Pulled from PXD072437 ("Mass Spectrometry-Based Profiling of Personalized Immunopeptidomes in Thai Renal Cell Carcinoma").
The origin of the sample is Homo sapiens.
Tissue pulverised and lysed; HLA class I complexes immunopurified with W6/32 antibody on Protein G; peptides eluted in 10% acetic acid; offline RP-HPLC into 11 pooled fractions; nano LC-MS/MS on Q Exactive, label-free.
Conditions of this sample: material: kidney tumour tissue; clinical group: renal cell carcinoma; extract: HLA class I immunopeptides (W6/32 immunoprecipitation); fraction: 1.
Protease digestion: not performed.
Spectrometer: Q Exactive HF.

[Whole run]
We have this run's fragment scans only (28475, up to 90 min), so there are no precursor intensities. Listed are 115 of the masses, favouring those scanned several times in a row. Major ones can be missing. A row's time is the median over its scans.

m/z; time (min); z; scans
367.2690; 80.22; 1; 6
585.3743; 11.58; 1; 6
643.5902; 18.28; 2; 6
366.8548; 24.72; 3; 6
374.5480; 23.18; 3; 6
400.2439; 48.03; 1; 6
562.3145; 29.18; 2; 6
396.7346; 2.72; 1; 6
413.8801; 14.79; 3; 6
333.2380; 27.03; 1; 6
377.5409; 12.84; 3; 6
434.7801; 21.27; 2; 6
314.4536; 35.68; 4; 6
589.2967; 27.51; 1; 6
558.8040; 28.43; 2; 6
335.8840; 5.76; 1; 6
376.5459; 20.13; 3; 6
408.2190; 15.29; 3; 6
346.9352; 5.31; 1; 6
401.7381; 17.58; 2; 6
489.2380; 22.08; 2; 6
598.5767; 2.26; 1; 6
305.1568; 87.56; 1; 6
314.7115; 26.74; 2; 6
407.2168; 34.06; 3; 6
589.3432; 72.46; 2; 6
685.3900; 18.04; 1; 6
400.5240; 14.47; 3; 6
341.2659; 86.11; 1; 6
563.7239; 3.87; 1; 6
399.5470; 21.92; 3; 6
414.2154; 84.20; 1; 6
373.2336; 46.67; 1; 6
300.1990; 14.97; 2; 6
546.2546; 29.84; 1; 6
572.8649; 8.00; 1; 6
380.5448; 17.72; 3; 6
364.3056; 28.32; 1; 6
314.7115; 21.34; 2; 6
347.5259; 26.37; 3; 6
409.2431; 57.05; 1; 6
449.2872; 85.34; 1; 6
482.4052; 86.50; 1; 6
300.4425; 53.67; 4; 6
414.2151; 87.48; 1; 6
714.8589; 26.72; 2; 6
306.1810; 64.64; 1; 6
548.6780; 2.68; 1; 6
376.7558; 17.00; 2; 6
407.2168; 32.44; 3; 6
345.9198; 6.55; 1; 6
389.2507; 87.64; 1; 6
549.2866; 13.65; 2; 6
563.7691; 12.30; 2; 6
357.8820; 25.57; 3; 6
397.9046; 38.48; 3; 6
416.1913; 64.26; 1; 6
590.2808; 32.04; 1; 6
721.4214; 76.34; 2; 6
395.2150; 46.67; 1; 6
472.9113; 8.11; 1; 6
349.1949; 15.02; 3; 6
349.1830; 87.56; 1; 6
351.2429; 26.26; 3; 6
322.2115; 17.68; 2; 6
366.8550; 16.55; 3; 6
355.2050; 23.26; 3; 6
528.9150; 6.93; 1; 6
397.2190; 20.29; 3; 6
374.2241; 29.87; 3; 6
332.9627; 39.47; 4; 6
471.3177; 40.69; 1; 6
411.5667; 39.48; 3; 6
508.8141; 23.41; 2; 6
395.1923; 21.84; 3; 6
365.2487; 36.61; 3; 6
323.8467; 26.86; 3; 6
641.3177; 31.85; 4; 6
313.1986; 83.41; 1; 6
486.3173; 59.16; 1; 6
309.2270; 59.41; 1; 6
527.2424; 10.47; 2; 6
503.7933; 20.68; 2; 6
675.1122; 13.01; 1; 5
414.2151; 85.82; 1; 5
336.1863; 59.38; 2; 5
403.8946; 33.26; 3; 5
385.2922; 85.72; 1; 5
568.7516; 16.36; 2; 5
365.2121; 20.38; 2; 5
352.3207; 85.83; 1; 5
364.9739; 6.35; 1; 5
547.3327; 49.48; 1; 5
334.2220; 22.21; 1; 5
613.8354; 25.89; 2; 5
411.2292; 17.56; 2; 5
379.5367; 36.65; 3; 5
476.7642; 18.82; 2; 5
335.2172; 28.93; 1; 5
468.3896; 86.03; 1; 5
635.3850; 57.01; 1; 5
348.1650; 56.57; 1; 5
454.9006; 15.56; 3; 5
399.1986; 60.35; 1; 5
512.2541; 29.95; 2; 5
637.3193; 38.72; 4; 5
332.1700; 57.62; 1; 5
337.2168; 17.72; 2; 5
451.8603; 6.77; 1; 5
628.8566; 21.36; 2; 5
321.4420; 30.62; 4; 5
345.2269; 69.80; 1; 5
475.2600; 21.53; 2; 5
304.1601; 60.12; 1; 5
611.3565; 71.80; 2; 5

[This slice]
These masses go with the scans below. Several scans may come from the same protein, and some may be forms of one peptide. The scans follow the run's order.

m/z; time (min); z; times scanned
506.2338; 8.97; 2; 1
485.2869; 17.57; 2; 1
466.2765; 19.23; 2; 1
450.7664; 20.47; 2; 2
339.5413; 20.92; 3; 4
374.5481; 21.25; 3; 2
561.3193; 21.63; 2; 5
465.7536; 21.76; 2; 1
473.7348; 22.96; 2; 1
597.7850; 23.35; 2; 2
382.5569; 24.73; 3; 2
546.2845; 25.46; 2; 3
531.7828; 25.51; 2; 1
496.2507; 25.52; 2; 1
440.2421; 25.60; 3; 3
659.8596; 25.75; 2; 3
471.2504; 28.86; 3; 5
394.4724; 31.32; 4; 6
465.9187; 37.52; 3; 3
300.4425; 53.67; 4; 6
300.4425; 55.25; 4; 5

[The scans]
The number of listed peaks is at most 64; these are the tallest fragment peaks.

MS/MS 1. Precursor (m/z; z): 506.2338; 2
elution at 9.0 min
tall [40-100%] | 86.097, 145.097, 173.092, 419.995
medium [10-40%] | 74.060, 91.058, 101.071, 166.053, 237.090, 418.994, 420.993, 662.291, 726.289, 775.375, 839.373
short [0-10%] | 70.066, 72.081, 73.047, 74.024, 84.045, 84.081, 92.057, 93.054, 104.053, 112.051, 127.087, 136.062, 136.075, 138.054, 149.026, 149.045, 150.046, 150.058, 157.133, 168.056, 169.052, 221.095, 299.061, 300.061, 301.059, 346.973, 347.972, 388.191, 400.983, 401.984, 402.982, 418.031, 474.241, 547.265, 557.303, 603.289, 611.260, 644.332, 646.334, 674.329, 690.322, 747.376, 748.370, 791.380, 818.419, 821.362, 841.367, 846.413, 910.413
Peptide candidates: {"TAIDRSMAM[Oxidation]": "secure"}
Fragment matches: 74.060 -> a1, 86.097 -> immonium L/I, 104.053 -> immonium M, 145.097 -> a2, 166.053 -> y1, 173.092 -> b2, 237.090 -> y2, 388.191 -> b7²⁺, 547.265 -> y5-CH4SO, 557.303 -> b5, 611.260 -> y5, 644.332 -> b6, 662.291 -> y6-CH4SO, 726.289 -> y6, 747.376 -> a7, 775.375 -> b7, 818.419 -> a8, 821.362 -> y7-H2O, 839.373 -> y7, 846.413 -> b8, 910.413 -> y8

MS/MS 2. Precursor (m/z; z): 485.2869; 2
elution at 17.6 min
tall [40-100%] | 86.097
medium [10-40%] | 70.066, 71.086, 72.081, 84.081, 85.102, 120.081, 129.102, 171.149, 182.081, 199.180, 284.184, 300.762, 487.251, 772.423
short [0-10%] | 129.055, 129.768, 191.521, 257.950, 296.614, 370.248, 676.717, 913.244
Peptide candidates: unassigned

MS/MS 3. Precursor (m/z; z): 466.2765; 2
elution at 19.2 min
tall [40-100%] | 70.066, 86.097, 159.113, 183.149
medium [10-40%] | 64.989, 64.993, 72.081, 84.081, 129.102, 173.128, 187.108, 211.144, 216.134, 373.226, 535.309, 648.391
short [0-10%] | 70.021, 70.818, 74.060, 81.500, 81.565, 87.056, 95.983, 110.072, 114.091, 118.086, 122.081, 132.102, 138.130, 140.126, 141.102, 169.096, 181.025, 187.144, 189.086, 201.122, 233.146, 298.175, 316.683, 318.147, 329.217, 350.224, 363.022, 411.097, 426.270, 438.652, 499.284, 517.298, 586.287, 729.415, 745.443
Peptide candidates: {"SVPISKSTL": "probable"}
Fragment matches: 70.066 -> immonium P, 72.081 -> immonium V, 74.060 -> immonium T, 84.081 -> immonium K-NH3, 86.097 -> immonium L/I, 114.091 -> y1-H2O, 132.102 -> y1, 159.113 -> a2, 169.096 -> b2-H2O, 173.128 -> internal IS-CO, 183.149 -> internal PI-CO, 187.108 -> b2, 189.086 -> internal ST, 201.122 -> internal IS, 211.144 -> internal PI, 216.134 -> internal SK, 233.146 -> y2, 298.175 -> b6-NH3²⁺, 329.217 -> internal ISK, 373.226 -> y7²⁺, 426.270 -> internal PISK, 517.298 -> y5-H2O, 535.309 -> y5, 648.391 -> y6, 745.443 -> y7

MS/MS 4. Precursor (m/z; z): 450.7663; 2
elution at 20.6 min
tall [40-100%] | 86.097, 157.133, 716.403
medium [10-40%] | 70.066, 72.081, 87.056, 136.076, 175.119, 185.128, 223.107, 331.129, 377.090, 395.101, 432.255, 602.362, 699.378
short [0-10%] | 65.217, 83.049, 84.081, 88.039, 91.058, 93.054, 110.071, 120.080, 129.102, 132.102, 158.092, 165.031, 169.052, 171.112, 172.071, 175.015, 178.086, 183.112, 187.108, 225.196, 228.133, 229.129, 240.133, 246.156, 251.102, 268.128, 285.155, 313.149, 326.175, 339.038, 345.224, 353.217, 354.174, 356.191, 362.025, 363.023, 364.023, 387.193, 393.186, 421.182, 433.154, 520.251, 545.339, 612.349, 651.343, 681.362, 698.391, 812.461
Peptide candidates: {"ALNGLSVAR": "secure"}
Fragment matches: 72.081 -> immonium V, 86.097 -> immonium L/I, 87.056 -> immonium N, 157.133 -> a2, 158.092 -> y1-NH3, 171.112 -> internal GL, 172.071 -> internal NG, 175.119 -> y1, 185.128 -> b2, 187.108 -> internal SV, 228.133 -> internal LN, 229.129 -> y2-NH3, 246.156 -> y2, 285.155 -> internal LNG, 345.224 -> y3, 356.191 -> b4, 432.255 -> y4, 545.339 -> y5, 602.362 -> y6, 698.391 -> y7-H2O, 699.378 -> y7-NH3, 716.403 -> y7, 812.461 -> y8-NH3

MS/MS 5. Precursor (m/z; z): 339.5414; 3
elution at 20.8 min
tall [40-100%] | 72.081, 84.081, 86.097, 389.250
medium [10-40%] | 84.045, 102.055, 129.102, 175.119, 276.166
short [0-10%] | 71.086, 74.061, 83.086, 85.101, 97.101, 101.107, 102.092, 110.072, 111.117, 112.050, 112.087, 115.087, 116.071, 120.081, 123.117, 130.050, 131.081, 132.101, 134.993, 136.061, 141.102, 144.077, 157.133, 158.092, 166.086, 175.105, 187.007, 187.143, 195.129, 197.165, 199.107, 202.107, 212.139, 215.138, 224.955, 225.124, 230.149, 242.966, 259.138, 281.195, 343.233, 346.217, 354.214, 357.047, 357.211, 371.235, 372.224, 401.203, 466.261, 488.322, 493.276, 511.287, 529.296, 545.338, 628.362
Peptide candidates: {"KTLEGVITR": "secure"}
Fragment matches: 72.081 -> immonium V, 74.061 -> immonium T, 84.045 -> immonium E-H2O, 84.081 -> immonium K-NH3, 86.097 -> immonium L/I, 101.107 -> a1, 102.055 -> immonium E, 112.087 -> immonium R-NH3, 158.092 -> y1-NH3, 175.119 -> y1, 187.143 -> internal TL-CO, 195.129 -> y3²⁺, 212.139 -> b2-H2O, 215.138 -> internal TL, 230.149 -> b2, 259.138 -> y2-NH3, 276.166 -> y2, 343.233 -> b3, 372.224 -> y3-NH3, 389.250 -> y3, 401.203 -> internal TLEG, 488.322 -> y4, 511.287 -> b5-H2O, 529.296 -> b5, 545.338 -> y5, 628.362 -> b6

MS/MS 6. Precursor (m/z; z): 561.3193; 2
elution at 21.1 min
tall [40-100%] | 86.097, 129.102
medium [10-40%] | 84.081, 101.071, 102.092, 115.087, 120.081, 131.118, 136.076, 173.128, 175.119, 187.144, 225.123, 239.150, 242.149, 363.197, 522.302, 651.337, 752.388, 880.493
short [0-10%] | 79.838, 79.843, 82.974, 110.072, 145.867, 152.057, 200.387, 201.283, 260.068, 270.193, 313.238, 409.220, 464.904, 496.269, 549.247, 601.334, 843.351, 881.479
Peptide candidates: {"IQKTEISFR": "secure"}
Fragment matches: 84.081 -> immonium K-NH3, 86.097 -> immonium L/I, 101.071 -> immonium Q, 120.081 -> immonium F, 175.119 -> y1, 225.123 -> b2-NH3, 242.149 -> b2, 409.220 -> y3, 496.269 -> y8-NH3²⁺, 522.302 -> y4, 651.337 -> y5, 752.388 -> y6, 880.493 -> y7

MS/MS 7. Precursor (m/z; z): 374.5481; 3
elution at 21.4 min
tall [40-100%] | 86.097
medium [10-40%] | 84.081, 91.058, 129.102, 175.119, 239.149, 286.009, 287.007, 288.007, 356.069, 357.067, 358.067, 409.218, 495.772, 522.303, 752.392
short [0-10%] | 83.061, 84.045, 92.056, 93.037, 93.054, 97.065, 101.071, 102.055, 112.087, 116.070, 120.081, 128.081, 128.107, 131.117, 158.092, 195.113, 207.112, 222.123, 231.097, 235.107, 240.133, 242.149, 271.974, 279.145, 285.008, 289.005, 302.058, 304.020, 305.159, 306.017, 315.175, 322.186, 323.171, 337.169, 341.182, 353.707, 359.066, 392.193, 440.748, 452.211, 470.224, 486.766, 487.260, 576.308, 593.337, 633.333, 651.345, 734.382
Same neutral mass as scan 6, in a different charge state and at about the same time. Shared peaks include scan 6's b2, y1, y3, y4, y5 and y6.
Peptide candidates: {"IQKTEISFR": "secure"}
Fragment matches: 84.045 -> immonium E-H2O, 84.081 -> immonium K-NH3, 86.097 -> immonium L/I, 101.071 -> immonium Q, 102.055 -> immonium E, 112.087 -> immonium R-NH3, 120.081 -> immonium F, 158.092 -> y1-NH3, 175.119 -> y1, 207.112 -> internal SF-CO, 231.097 -> internal TE, 235.107 -> internal SF, 242.149 -> b2, 305.159 -> y2-NH3, 322.186 -> y2, 392.193 -> y3-NH3, 409.218 -> y3, 440.748 -> y7²⁺, 495.772 -> y8-H2O²⁺, 522.303 -> y4, 633.333 -> y5-H2O, 651.345 -> y5, 734.382 -> y6-H2O, 752.392 -> y6

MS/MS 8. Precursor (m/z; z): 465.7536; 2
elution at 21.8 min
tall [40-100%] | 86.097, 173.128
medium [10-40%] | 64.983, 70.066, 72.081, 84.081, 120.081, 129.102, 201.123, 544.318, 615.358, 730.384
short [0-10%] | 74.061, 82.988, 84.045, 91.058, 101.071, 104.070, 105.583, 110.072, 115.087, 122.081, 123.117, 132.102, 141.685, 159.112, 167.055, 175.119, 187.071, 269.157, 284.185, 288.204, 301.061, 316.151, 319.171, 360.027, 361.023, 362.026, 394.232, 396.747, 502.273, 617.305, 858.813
Peptide candidates: {"SLDAANARL": "probable"}
Fragment matches: 86.097 -> immonium L/I, 132.102 -> y1, 173.128 -> a2, 187.071 -> internal DA, 201.123 -> b2, 288.204 -> y2, 316.151 -> b3, 544.318 -> y5, 615.358 -> y6, 730.384 -> y7

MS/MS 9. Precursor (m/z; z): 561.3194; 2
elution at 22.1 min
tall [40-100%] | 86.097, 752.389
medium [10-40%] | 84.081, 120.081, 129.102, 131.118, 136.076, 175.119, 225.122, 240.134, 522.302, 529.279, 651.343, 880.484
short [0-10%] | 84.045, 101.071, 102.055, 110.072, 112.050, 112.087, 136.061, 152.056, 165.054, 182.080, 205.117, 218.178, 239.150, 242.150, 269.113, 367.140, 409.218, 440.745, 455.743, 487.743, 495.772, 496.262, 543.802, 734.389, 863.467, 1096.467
Same precursor as scan 6. The peaks in common include scan 6's b2, y1, y3, y4, y5, y6 and y7.
Peptide candidates: {"IQKTEISFR": "secure"}
Fragment matches: 84.045 -> immonium E-H2O, 84.081 -> immonium K-NH3, 86.097 -> immonium L/I, 101.071 -> immonium Q, 102.055 -> immonium E, 112.087 -> immonium R-NH3, 120.081 -> immonium F, 175.119 -> y1, 225.122 -> b2-NH3, 242.150 -> b2, 409.218 -> y3, 440.745 -> y7²⁺, 495.772 -> y8-H2O²⁺, 496.262 -> y8-NH3²⁺, 522.302 -> y4, 651.343 -> y5, 752.389 -> y6, 863.467 -> y7-NH3, 880.484 -> y7

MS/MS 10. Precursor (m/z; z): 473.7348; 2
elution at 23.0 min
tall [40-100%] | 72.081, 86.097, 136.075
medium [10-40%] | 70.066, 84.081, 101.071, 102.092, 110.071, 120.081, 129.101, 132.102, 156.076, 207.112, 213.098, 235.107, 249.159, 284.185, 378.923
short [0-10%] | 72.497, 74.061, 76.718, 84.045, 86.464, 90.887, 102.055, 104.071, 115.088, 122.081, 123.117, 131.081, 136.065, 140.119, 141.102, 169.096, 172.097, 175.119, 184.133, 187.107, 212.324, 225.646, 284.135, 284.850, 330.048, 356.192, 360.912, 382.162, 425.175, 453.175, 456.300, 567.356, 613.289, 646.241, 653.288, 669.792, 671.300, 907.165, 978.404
Peptide candidates: {"YAVSELAGH": "favoured"}
Fragment matches: 72.081 -> immonium V, 84.045 -> immonium E-H2O, 86.097 -> immonium L/I, 102.055 -> immonium E, 110.071 -> immonium H, 136.075 -> immonium Y, 156.076 -> y1, 169.096 -> internal VS-H2O, 187.107 -> internal VS, 207.112 -> a2, 213.098 -> y2, 235.107 -> b2, 284.135 -> y3, 613.289 -> y6

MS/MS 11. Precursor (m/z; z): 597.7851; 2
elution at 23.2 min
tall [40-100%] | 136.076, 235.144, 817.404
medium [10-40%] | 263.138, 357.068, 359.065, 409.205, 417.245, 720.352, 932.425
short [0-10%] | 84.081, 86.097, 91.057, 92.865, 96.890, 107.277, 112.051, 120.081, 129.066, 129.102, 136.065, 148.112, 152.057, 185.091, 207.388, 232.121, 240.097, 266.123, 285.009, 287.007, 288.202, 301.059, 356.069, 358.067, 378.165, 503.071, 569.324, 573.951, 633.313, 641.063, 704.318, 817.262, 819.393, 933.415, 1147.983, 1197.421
Peptide candidates: {"YVDPSTDERL": "secure"}
Fragment matches: 86.097 -> immonium L/I, 136.076 -> immonium Y, 185.091 -> internal PS, 235.144 -> a2, 263.138 -> b2, 288.202 -> y2, 378.165 -> b3, 409.205 -> y7²⁺, 417.245 -> y3, 633.313 -> y5, 720.352 -> y6, 817.404 -> y7, 932.425 -> y8

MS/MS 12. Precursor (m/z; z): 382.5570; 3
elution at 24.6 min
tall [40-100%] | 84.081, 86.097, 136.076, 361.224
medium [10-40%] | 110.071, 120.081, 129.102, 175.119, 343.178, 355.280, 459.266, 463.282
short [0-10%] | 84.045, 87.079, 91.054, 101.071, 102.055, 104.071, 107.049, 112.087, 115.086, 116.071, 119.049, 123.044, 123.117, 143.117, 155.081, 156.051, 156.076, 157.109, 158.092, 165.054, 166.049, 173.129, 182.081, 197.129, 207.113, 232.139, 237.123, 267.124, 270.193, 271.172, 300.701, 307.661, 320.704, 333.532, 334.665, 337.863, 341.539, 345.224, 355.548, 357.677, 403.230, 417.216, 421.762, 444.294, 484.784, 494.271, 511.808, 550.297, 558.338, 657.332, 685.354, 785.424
Peptide candidates: {"RM[Oxidation]LERVIGR": "secure"}
Fragment matches: 84.045 -> immonium E-H2O, 86.097 -> immonium L/I, 102.055 -> immonium E, 112.087 -> immonium R-NH3, 157.109 -> y1-H2O, 158.092 -> y1-NH3, 175.119 -> y1, 232.139 -> y2, 300.701 -> y5²⁺, 343.178 -> b5-NH3²⁺, 345.224 -> y3, 361.224 -> p-CH4SO³⁺, 421.762 -> y7²⁺, 444.294 -> y4, 685.354 -> b5-NH3

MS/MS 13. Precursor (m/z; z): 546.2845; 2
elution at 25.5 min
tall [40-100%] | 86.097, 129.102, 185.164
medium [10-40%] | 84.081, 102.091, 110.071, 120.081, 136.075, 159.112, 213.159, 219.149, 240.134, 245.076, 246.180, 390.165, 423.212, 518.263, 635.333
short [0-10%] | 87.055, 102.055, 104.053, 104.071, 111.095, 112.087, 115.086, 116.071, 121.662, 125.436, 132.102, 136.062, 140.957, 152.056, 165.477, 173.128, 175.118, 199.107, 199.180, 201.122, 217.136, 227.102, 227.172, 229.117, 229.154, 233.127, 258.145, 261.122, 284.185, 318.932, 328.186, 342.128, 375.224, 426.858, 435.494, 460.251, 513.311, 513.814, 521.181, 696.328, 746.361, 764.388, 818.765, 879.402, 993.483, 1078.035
Peptide candidates: {"VLDEPYEKV": "secure"}
Fragment matches: 84.081 -> immonium K-NH3, 86.097 -> immonium L/I, 102.055 -> immonium E, 136.075 -> immonium Y, 185.164 -> a2, 213.159 -> b2, 229.154 -> y2-NH3, 246.180 -> y2, 328.186 -> b3, 342.128 -> internal DEP, 375.224 -> y3, 390.165 -> internal EPY, 635.333 -> y5, 746.361 -> y6-H2O, 764.388 -> y6, 879.402 -> y7

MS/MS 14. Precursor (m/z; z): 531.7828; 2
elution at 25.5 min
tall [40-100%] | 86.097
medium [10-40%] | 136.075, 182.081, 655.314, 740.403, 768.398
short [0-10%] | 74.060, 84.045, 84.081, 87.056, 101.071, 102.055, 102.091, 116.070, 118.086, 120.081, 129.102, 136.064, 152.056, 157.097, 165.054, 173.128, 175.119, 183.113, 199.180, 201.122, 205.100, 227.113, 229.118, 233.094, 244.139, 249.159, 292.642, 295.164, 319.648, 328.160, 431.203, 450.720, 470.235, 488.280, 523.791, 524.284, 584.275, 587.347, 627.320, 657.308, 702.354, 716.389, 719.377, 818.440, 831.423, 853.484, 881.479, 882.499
Peptide candidates: {"SRPENAIIY": "probable"}
Fragment matches: 84.045 -> immonium E-H2O, 86.097 -> immonium L/I, 87.056 -> immonium N, 102.055 -> immonium E, 136.075 -> immonium Y, 182.081 -> y1, 227.113 -> b2-NH3, 244.139 -> b2, 292.642 -> b5²⁺, 295.164 -> y2, 319.648 -> b6-NH3²⁺, 328.160 -> b6²⁺, 470.235 -> b4, 584.275 -> b5, 627.320 -> a6, 655.314 -> b6, 740.403 -> a7, 768.398 -> b7, 853.484 -> a8, 881.479 -> b8

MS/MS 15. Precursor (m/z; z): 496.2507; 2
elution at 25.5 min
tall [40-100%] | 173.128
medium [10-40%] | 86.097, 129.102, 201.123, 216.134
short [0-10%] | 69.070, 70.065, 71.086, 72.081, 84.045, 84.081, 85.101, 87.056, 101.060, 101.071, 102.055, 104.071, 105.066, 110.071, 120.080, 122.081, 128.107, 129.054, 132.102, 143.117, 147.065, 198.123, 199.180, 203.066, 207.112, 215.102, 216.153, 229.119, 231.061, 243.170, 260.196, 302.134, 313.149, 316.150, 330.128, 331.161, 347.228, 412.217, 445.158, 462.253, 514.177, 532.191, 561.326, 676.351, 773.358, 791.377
Peptide candidates: {"SIDDVDSKL": "secure"}
Fragment matches: 72.081 -> immonium V, 84.081 -> immonium K-NH3, 86.097 -> immonium L/I, 132.102 -> y1, 173.128 -> a2, 198.123 -> internal SK-H2O, 201.123 -> b2, 203.066 -> internal DS, 215.102 -> internal DV, 216.134 -> internal SK, 229.119 -> internal ID, 231.061 -> internal DD, 243.170 -> y2-NH3, 260.196 -> y2, 302.134 -> internal VDS, 313.149 -> internal DSK-H2O, 316.150 -> b3, 330.128 -> internal DDV, 331.161 -> internal DSK, 347.228 -> y3, 445.158 -> internal DDVD, 462.253 -> y4, 561.326 -> y5, 676.351 -> y6, 773.358 -> y7-H2O, 791.377 -> y7

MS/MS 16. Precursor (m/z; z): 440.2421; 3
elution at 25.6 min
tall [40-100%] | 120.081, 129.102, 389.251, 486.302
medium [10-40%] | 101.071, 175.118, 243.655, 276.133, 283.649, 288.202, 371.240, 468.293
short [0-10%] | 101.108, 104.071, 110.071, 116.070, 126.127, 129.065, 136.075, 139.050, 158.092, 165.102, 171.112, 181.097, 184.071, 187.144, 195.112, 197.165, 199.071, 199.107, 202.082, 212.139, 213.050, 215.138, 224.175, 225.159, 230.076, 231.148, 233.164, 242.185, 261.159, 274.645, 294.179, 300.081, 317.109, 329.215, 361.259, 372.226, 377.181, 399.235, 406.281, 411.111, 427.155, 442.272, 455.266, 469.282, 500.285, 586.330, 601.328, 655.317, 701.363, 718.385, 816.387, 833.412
Peptide candidates: {"KLFQSNDPTLR": "secure"}
Fragment matches: 101.071 -> immonium Q, 101.108 -> a1, 120.081 -> immonium F, 158.092 -> y1-NH3, 171.112 -> internal PT-CO, 175.118 -> y1, 181.097 -> internal PT-H2O, 184.071 -> internal SN-H2O, 187.144 -> internal TL-CO, 199.107 -> internal PT, 202.082 -> internal SN, 215.138 -> internal TL, 224.175 -> b2-H2O, 225.159 -> b2-NH3, 230.076 -> internal ND, 233.164 -> internal LF-CO, 242.185 -> b2, 243.655 -> y4²⁺, 261.159 -> internal LF, 276.133 -> internal FQ, 288.202 -> y2, 317.109 -> internal SND, 361.259 -> a3, 371.240 -> b3-H2O, 372.226 -> b3-NH3, 389.251 -> b3, 468.293 -> y4-H2O, 486.302 -> y4, 500.285 -> b4-NH3, 586.330 -> b5-H2O, 601.328 -> y5, 701.363 -> b6-NH3, 718.385 -> b6, 816.387 -> b7-NH3, 833.412 -> b7

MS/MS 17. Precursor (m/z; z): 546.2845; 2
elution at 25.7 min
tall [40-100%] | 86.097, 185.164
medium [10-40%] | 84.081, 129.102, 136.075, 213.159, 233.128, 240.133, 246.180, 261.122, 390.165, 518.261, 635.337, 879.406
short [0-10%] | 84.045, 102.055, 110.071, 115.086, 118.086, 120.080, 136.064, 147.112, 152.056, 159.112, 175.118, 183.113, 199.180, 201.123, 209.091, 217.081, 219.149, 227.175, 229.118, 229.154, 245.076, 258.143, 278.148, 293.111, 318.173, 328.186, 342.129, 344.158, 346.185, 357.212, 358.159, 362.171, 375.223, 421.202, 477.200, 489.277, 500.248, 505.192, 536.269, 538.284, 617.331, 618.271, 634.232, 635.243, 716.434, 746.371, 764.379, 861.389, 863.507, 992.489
Same precursor as scan 13 and at about the same time. Shared peaks include scan 13's b2, b3, y2, y3, y5, y6 and y7.
Peptide candidates: {"VLDEPYEKV": "secure"}
Fragment matches: 84.045 -> immonium E-H2O, 84.081 -> immonium K-NH3, 86.097 -> immonium L/I, 102.055 -> immonium E, 118.086 -> y1, 136.075 -> immonium Y, 185.164 -> a2, 201.123 -> internal LD-CO, 213.159 -> b2, 217.081 -> internal DE-CO, 229.118 -> internal LD, 229.154 -> y2-NH3, 233.128 -> internal PY-CO, 240.133 -> internal EK-H2O, 245.076 -> internal DE, 246.180 -> y2, 258.143 -> internal EK, 261.122 -> internal PY, 293.111 -> internal YE, 318.173 -> y5²⁺, 328.186 -> b3, 342.129 -> internal DEP, 357.212 -> y3-H2O, 358.159 -> internal LDE, 375.223 -> y3, 390.165 -> internal EPY, 505.192 -> internal DEPY, 518.261 -> internal PYEK, 536.269 -> b5-H2O, 538.284 -> y4, 617.331 -> y5-H2O, 635.337 -> y5, 746.371 -> y6-H2O, 764.379 -> y6, 861.389 -> y7-H2O, 879.406 -> y7, 992.489 -> y8

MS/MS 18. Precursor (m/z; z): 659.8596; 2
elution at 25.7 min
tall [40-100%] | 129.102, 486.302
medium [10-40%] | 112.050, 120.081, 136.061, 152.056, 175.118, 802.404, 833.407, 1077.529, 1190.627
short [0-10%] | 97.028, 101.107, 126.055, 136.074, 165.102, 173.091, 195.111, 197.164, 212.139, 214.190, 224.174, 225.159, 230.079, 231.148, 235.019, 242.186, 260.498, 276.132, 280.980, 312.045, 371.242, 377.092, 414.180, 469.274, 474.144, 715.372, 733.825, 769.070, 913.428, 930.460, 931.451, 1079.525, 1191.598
Same neutral mass as scan 16, in a different charge state and at about the same time. The peaks in common include scan 16's b2, b7, y1 and y4.
Peptide candidates: {"KLFQSNDPTLR": "secure"}
Fragment matches: 101.107 -> a1, 120.081 -> immonium F, 175.118 -> y1, 214.190 -> a2, 224.174 -> b2-H2O, 225.159 -> b2-NH3, 242.186 -> b2, 276.132 -> internal FQ, 371.242 -> b3-H2O, 469.274 -> y4-NH3, 486.302 -> y4, 715.372 -> y6, 802.404 -> y7, 833.407 -> b7, 913.428 -> b8-NH3, 930.460 -> b8, 1077.529 -> y9

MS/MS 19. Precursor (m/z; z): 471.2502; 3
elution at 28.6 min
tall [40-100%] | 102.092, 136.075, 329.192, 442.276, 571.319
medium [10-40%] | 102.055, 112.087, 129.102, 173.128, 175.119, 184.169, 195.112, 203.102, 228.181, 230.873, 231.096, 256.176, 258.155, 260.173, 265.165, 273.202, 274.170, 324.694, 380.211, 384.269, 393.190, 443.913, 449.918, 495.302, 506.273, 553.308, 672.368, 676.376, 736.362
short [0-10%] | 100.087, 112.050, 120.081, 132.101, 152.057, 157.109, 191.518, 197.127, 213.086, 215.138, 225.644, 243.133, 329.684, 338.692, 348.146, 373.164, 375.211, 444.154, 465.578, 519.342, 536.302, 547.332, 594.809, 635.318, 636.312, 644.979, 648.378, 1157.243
Peptide candidates: {"RVKYETELAM[Oxidation]R": "secure"}
Fragment matches: 102.055 -> immonium E, 112.087 -> immonium R-NH3, 120.081 -> b2-NH3²⁺, 136.075 -> immonium Y, 157.109 -> y1-H2O, 175.119 -> y1, 228.181 -> a2, 256.176 -> b2, 258.155 -> y2-CH4SO, 265.165 -> b4-H2O²⁺, 274.170 -> b4²⁺, 329.192 -> y3-CH4SO, 329.684 -> b5-H2O²⁺, 338.692 -> b5²⁺, 380.211 -> b6-H2O²⁺, 384.269 -> b3, 393.190 -> y3, 442.276 -> y4-CH4SO, 449.918 -> p-CH4SO³⁺, 506.273 -> y4, 519.342 -> a4, 547.332 -> b4, 571.319 -> y5-CH4SO, 635.318 -> y5, 648.378 -> a5, 672.368 -> y6-CH4SO, 676.376 -> b5, 736.362 -> y6

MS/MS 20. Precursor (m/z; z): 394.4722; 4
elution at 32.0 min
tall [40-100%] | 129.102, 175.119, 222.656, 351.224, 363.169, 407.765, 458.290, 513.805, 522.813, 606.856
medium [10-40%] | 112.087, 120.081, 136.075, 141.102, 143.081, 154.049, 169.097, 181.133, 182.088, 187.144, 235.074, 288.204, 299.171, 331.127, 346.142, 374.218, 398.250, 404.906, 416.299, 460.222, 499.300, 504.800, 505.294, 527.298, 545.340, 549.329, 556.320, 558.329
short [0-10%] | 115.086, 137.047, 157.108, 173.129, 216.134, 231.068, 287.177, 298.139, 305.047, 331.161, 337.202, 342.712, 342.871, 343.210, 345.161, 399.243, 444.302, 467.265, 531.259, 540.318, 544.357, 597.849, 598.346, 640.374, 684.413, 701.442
Peptide candidates: {"KSM[Oxidation]PAETIKELRR": "probable"}
Fragment matches: 112.087 -> immonium R-NH3, 141.102 -> internal PA-CO, 157.108 -> y1-H2O, 169.097 -> internal PA, 175.119 -> y1, 182.088 -> b3²⁺, 216.134 -> b2, 222.656 -> y3²⁺, 235.074 -> internal SM[Oxidation], 287.177 -> y4²⁺, 298.139 -> internal PAE, 299.171 -> b3-CH4SO, 342.712 -> y5-NH3²⁺, 345.161 -> b3-H2O, 346.142 -> b3-NH3, 351.224 -> y5²⁺, 363.169 -> b3, 404.906 -> y10³⁺, 407.765 -> y6²⁺, 444.302 -> y3, 458.290 -> y7²⁺, 460.222 -> b4, 513.805 -> y8-H2O²⁺, 522.813 -> y8²⁺, 531.259 -> b5, 549.329 -> y9-H2O²⁺, 556.320 -> y4-NH3, 558.329 -> y9²⁺, 597.849 -> y10-H2O²⁺, 598.346 -> y10-NH3²⁺, 606.856 -> y10²⁺, 684.413 -> y5-NH3, 701.442 -> y5

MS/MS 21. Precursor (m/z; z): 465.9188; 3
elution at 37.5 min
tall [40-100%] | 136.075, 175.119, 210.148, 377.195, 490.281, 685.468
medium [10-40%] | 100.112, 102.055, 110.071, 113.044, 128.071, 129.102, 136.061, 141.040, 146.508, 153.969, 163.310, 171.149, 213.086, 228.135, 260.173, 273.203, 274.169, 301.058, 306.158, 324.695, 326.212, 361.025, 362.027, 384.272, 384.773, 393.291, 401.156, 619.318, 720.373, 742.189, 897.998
Compared with scan 19, the neutral mass is about 15.99 Da lighter. Recurring here: that scan's b3, b4²⁺ and y1. Moved by the same mass: scan 19's y3 to 377.195, y4 to 490.281, y5 to 619.318, y6 to 720.373.
Peptide candidates: {"RVKYETELAMR": "secure"}
Fragment matches: 102.055 -> immonium E, 136.075 -> immonium Y, 175.119 -> y1, 274.169 -> b4²⁺, 306.158 -> y2, 377.195 -> y3, 384.272 -> b3, 490.281 -> y4, 619.318 -> y5, 720.373 -> y6

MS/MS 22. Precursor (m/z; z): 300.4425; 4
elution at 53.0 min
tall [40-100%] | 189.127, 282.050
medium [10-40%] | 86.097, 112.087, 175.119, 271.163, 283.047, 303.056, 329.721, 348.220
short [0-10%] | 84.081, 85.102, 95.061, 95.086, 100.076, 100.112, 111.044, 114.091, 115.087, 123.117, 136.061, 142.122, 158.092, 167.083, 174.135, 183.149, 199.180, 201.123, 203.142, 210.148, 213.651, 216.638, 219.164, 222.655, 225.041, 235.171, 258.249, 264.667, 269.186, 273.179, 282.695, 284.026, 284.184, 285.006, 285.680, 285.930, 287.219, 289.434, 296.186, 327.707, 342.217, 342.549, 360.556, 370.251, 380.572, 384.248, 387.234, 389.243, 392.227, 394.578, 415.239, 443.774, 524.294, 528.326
Peptide candidates: {"RLRDLLTRR": "secure"}
Fragment matches: 86.097 -> immonium L/I, 112.087 -> immonium R-NH3, 158.092 -> y1-NH3, 175.119 -> y1, 213.651 -> b3²⁺, 216.638 -> y3²⁺, 264.667 -> y4-NH3²⁺, 271.163 -> b4²⁺, 273.179 -> y4²⁺, 296.186 -> p-NH3⁴⁺, 327.707 -> b5²⁺, 329.721 -> y5²⁺, 342.217 -> b8³⁺, 342.549 -> b8³⁺ iso1, 348.220 -> y8³⁺, 384.248 -> b6²⁺, 387.234 -> y6²⁺, 415.239 -> y3-NH3, 524.294 -> b4-NH3, 528.326 -> y4-NH3

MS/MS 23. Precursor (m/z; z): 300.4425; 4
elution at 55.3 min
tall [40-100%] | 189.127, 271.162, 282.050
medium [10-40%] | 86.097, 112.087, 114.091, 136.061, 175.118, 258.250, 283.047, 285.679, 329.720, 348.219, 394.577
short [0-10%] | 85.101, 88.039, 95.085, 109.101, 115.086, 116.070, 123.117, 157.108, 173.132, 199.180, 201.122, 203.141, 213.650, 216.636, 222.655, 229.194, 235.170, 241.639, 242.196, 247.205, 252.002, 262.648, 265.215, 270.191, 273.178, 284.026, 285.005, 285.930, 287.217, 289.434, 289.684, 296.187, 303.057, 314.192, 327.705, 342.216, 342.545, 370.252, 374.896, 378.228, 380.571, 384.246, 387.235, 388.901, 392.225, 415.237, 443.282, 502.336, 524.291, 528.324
Same precursor as scan 22, but 2 min later. The peaks in common include scan 22's b6²⁺, b8³⁺, y1, y3²⁺, y4²⁺, y5²⁺, y6²⁺ and y8³⁺.
Peptide candidates: {"RLRDLLTRR": "secure"}
Fragment matches: 86.097 -> immonium L/I, 88.039 -> immonium D, 112.087 -> immonium R-NH3, 157.108 -> y1-H2O, 175.118 -> y1, 213.650 -> b3²⁺, 216.636 -> y3²⁺, 242.196 -> a2, 262.648 -> b4-NH3²⁺, 270.191 -> b2, 271.162 -> b4²⁺, 273.178 -> y4²⁺, 296.187 -> p-NH3⁴⁺, 314.192 -> y2-NH3, 327.705 -> b5²⁺, 329.720 -> y5²⁺, 342.216 -> b8³⁺, 348.219 -> y8³⁺, 378.228 -> y6-H2O²⁺, 384.246 -> b6²⁺, 387.235 -> y6²⁺, 415.237 -> y3-NH3, 524.291 -> b4-NH3, 528.324 -> y4-NH3

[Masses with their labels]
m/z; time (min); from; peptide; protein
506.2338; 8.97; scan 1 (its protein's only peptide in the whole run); TAIDRSMAM[Oxidation]; LRP2 (rests on one peptide)
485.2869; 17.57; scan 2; unknown; -
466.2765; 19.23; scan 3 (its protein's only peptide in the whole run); SVPISKSTL; TACC2 (rests on one peptide)
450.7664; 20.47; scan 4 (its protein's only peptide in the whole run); ALNGLSVAR; PTPN14 (rests on one peptide)
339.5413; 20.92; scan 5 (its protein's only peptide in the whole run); KTLEGVITR; RAD50 (rests on one peptide)
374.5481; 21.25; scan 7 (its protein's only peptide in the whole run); IQKTEISFR; ATP1B1 (rests on one peptide)
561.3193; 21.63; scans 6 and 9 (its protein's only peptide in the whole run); IQKTEISFR; ATP1B1 (rests on one peptide)
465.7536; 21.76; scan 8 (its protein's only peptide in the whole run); SLDAANARL; DAB2IP (rests on one peptide)
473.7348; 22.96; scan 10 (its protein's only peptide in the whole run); YAVSELAGH (uncertain); RPL4, if the peptide is right (rests on one peptide)
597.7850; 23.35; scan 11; YVDPSTDERL; PLEC
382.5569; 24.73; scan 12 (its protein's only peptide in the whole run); RM[Oxidation]LERVIGR; ATP11B (rests on one peptide)
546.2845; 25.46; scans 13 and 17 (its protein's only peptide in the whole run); VLDEPYEKV; PDZK1 (or a close relative) (rests on one peptide)
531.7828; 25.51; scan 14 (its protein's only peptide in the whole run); SRPENAIIY; TKT (rests on one peptide)
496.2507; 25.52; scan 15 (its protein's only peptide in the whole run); SIDDVDSKL; PLD1 (rests on one peptide)
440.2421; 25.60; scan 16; KLFQSNDPTLR; COPG1
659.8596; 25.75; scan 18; KLFQSNDPTLR; COPG1
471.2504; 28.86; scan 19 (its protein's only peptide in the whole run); RVKYETELAM[Oxidation]R; KRT18 (or a close relative) (rests on one peptide)
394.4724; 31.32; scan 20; KSM[Oxidation]PAETIKELRR; -
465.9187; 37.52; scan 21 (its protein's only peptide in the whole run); RVKYETELAMR; KRT18 (or a close relative) (rests on one peptide)
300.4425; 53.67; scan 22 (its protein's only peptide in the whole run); RLRDLLTRR; ECH1 (rests on one peptide)
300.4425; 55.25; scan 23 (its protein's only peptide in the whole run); RLRDLLTRR; ECH1 (rests on one peptide)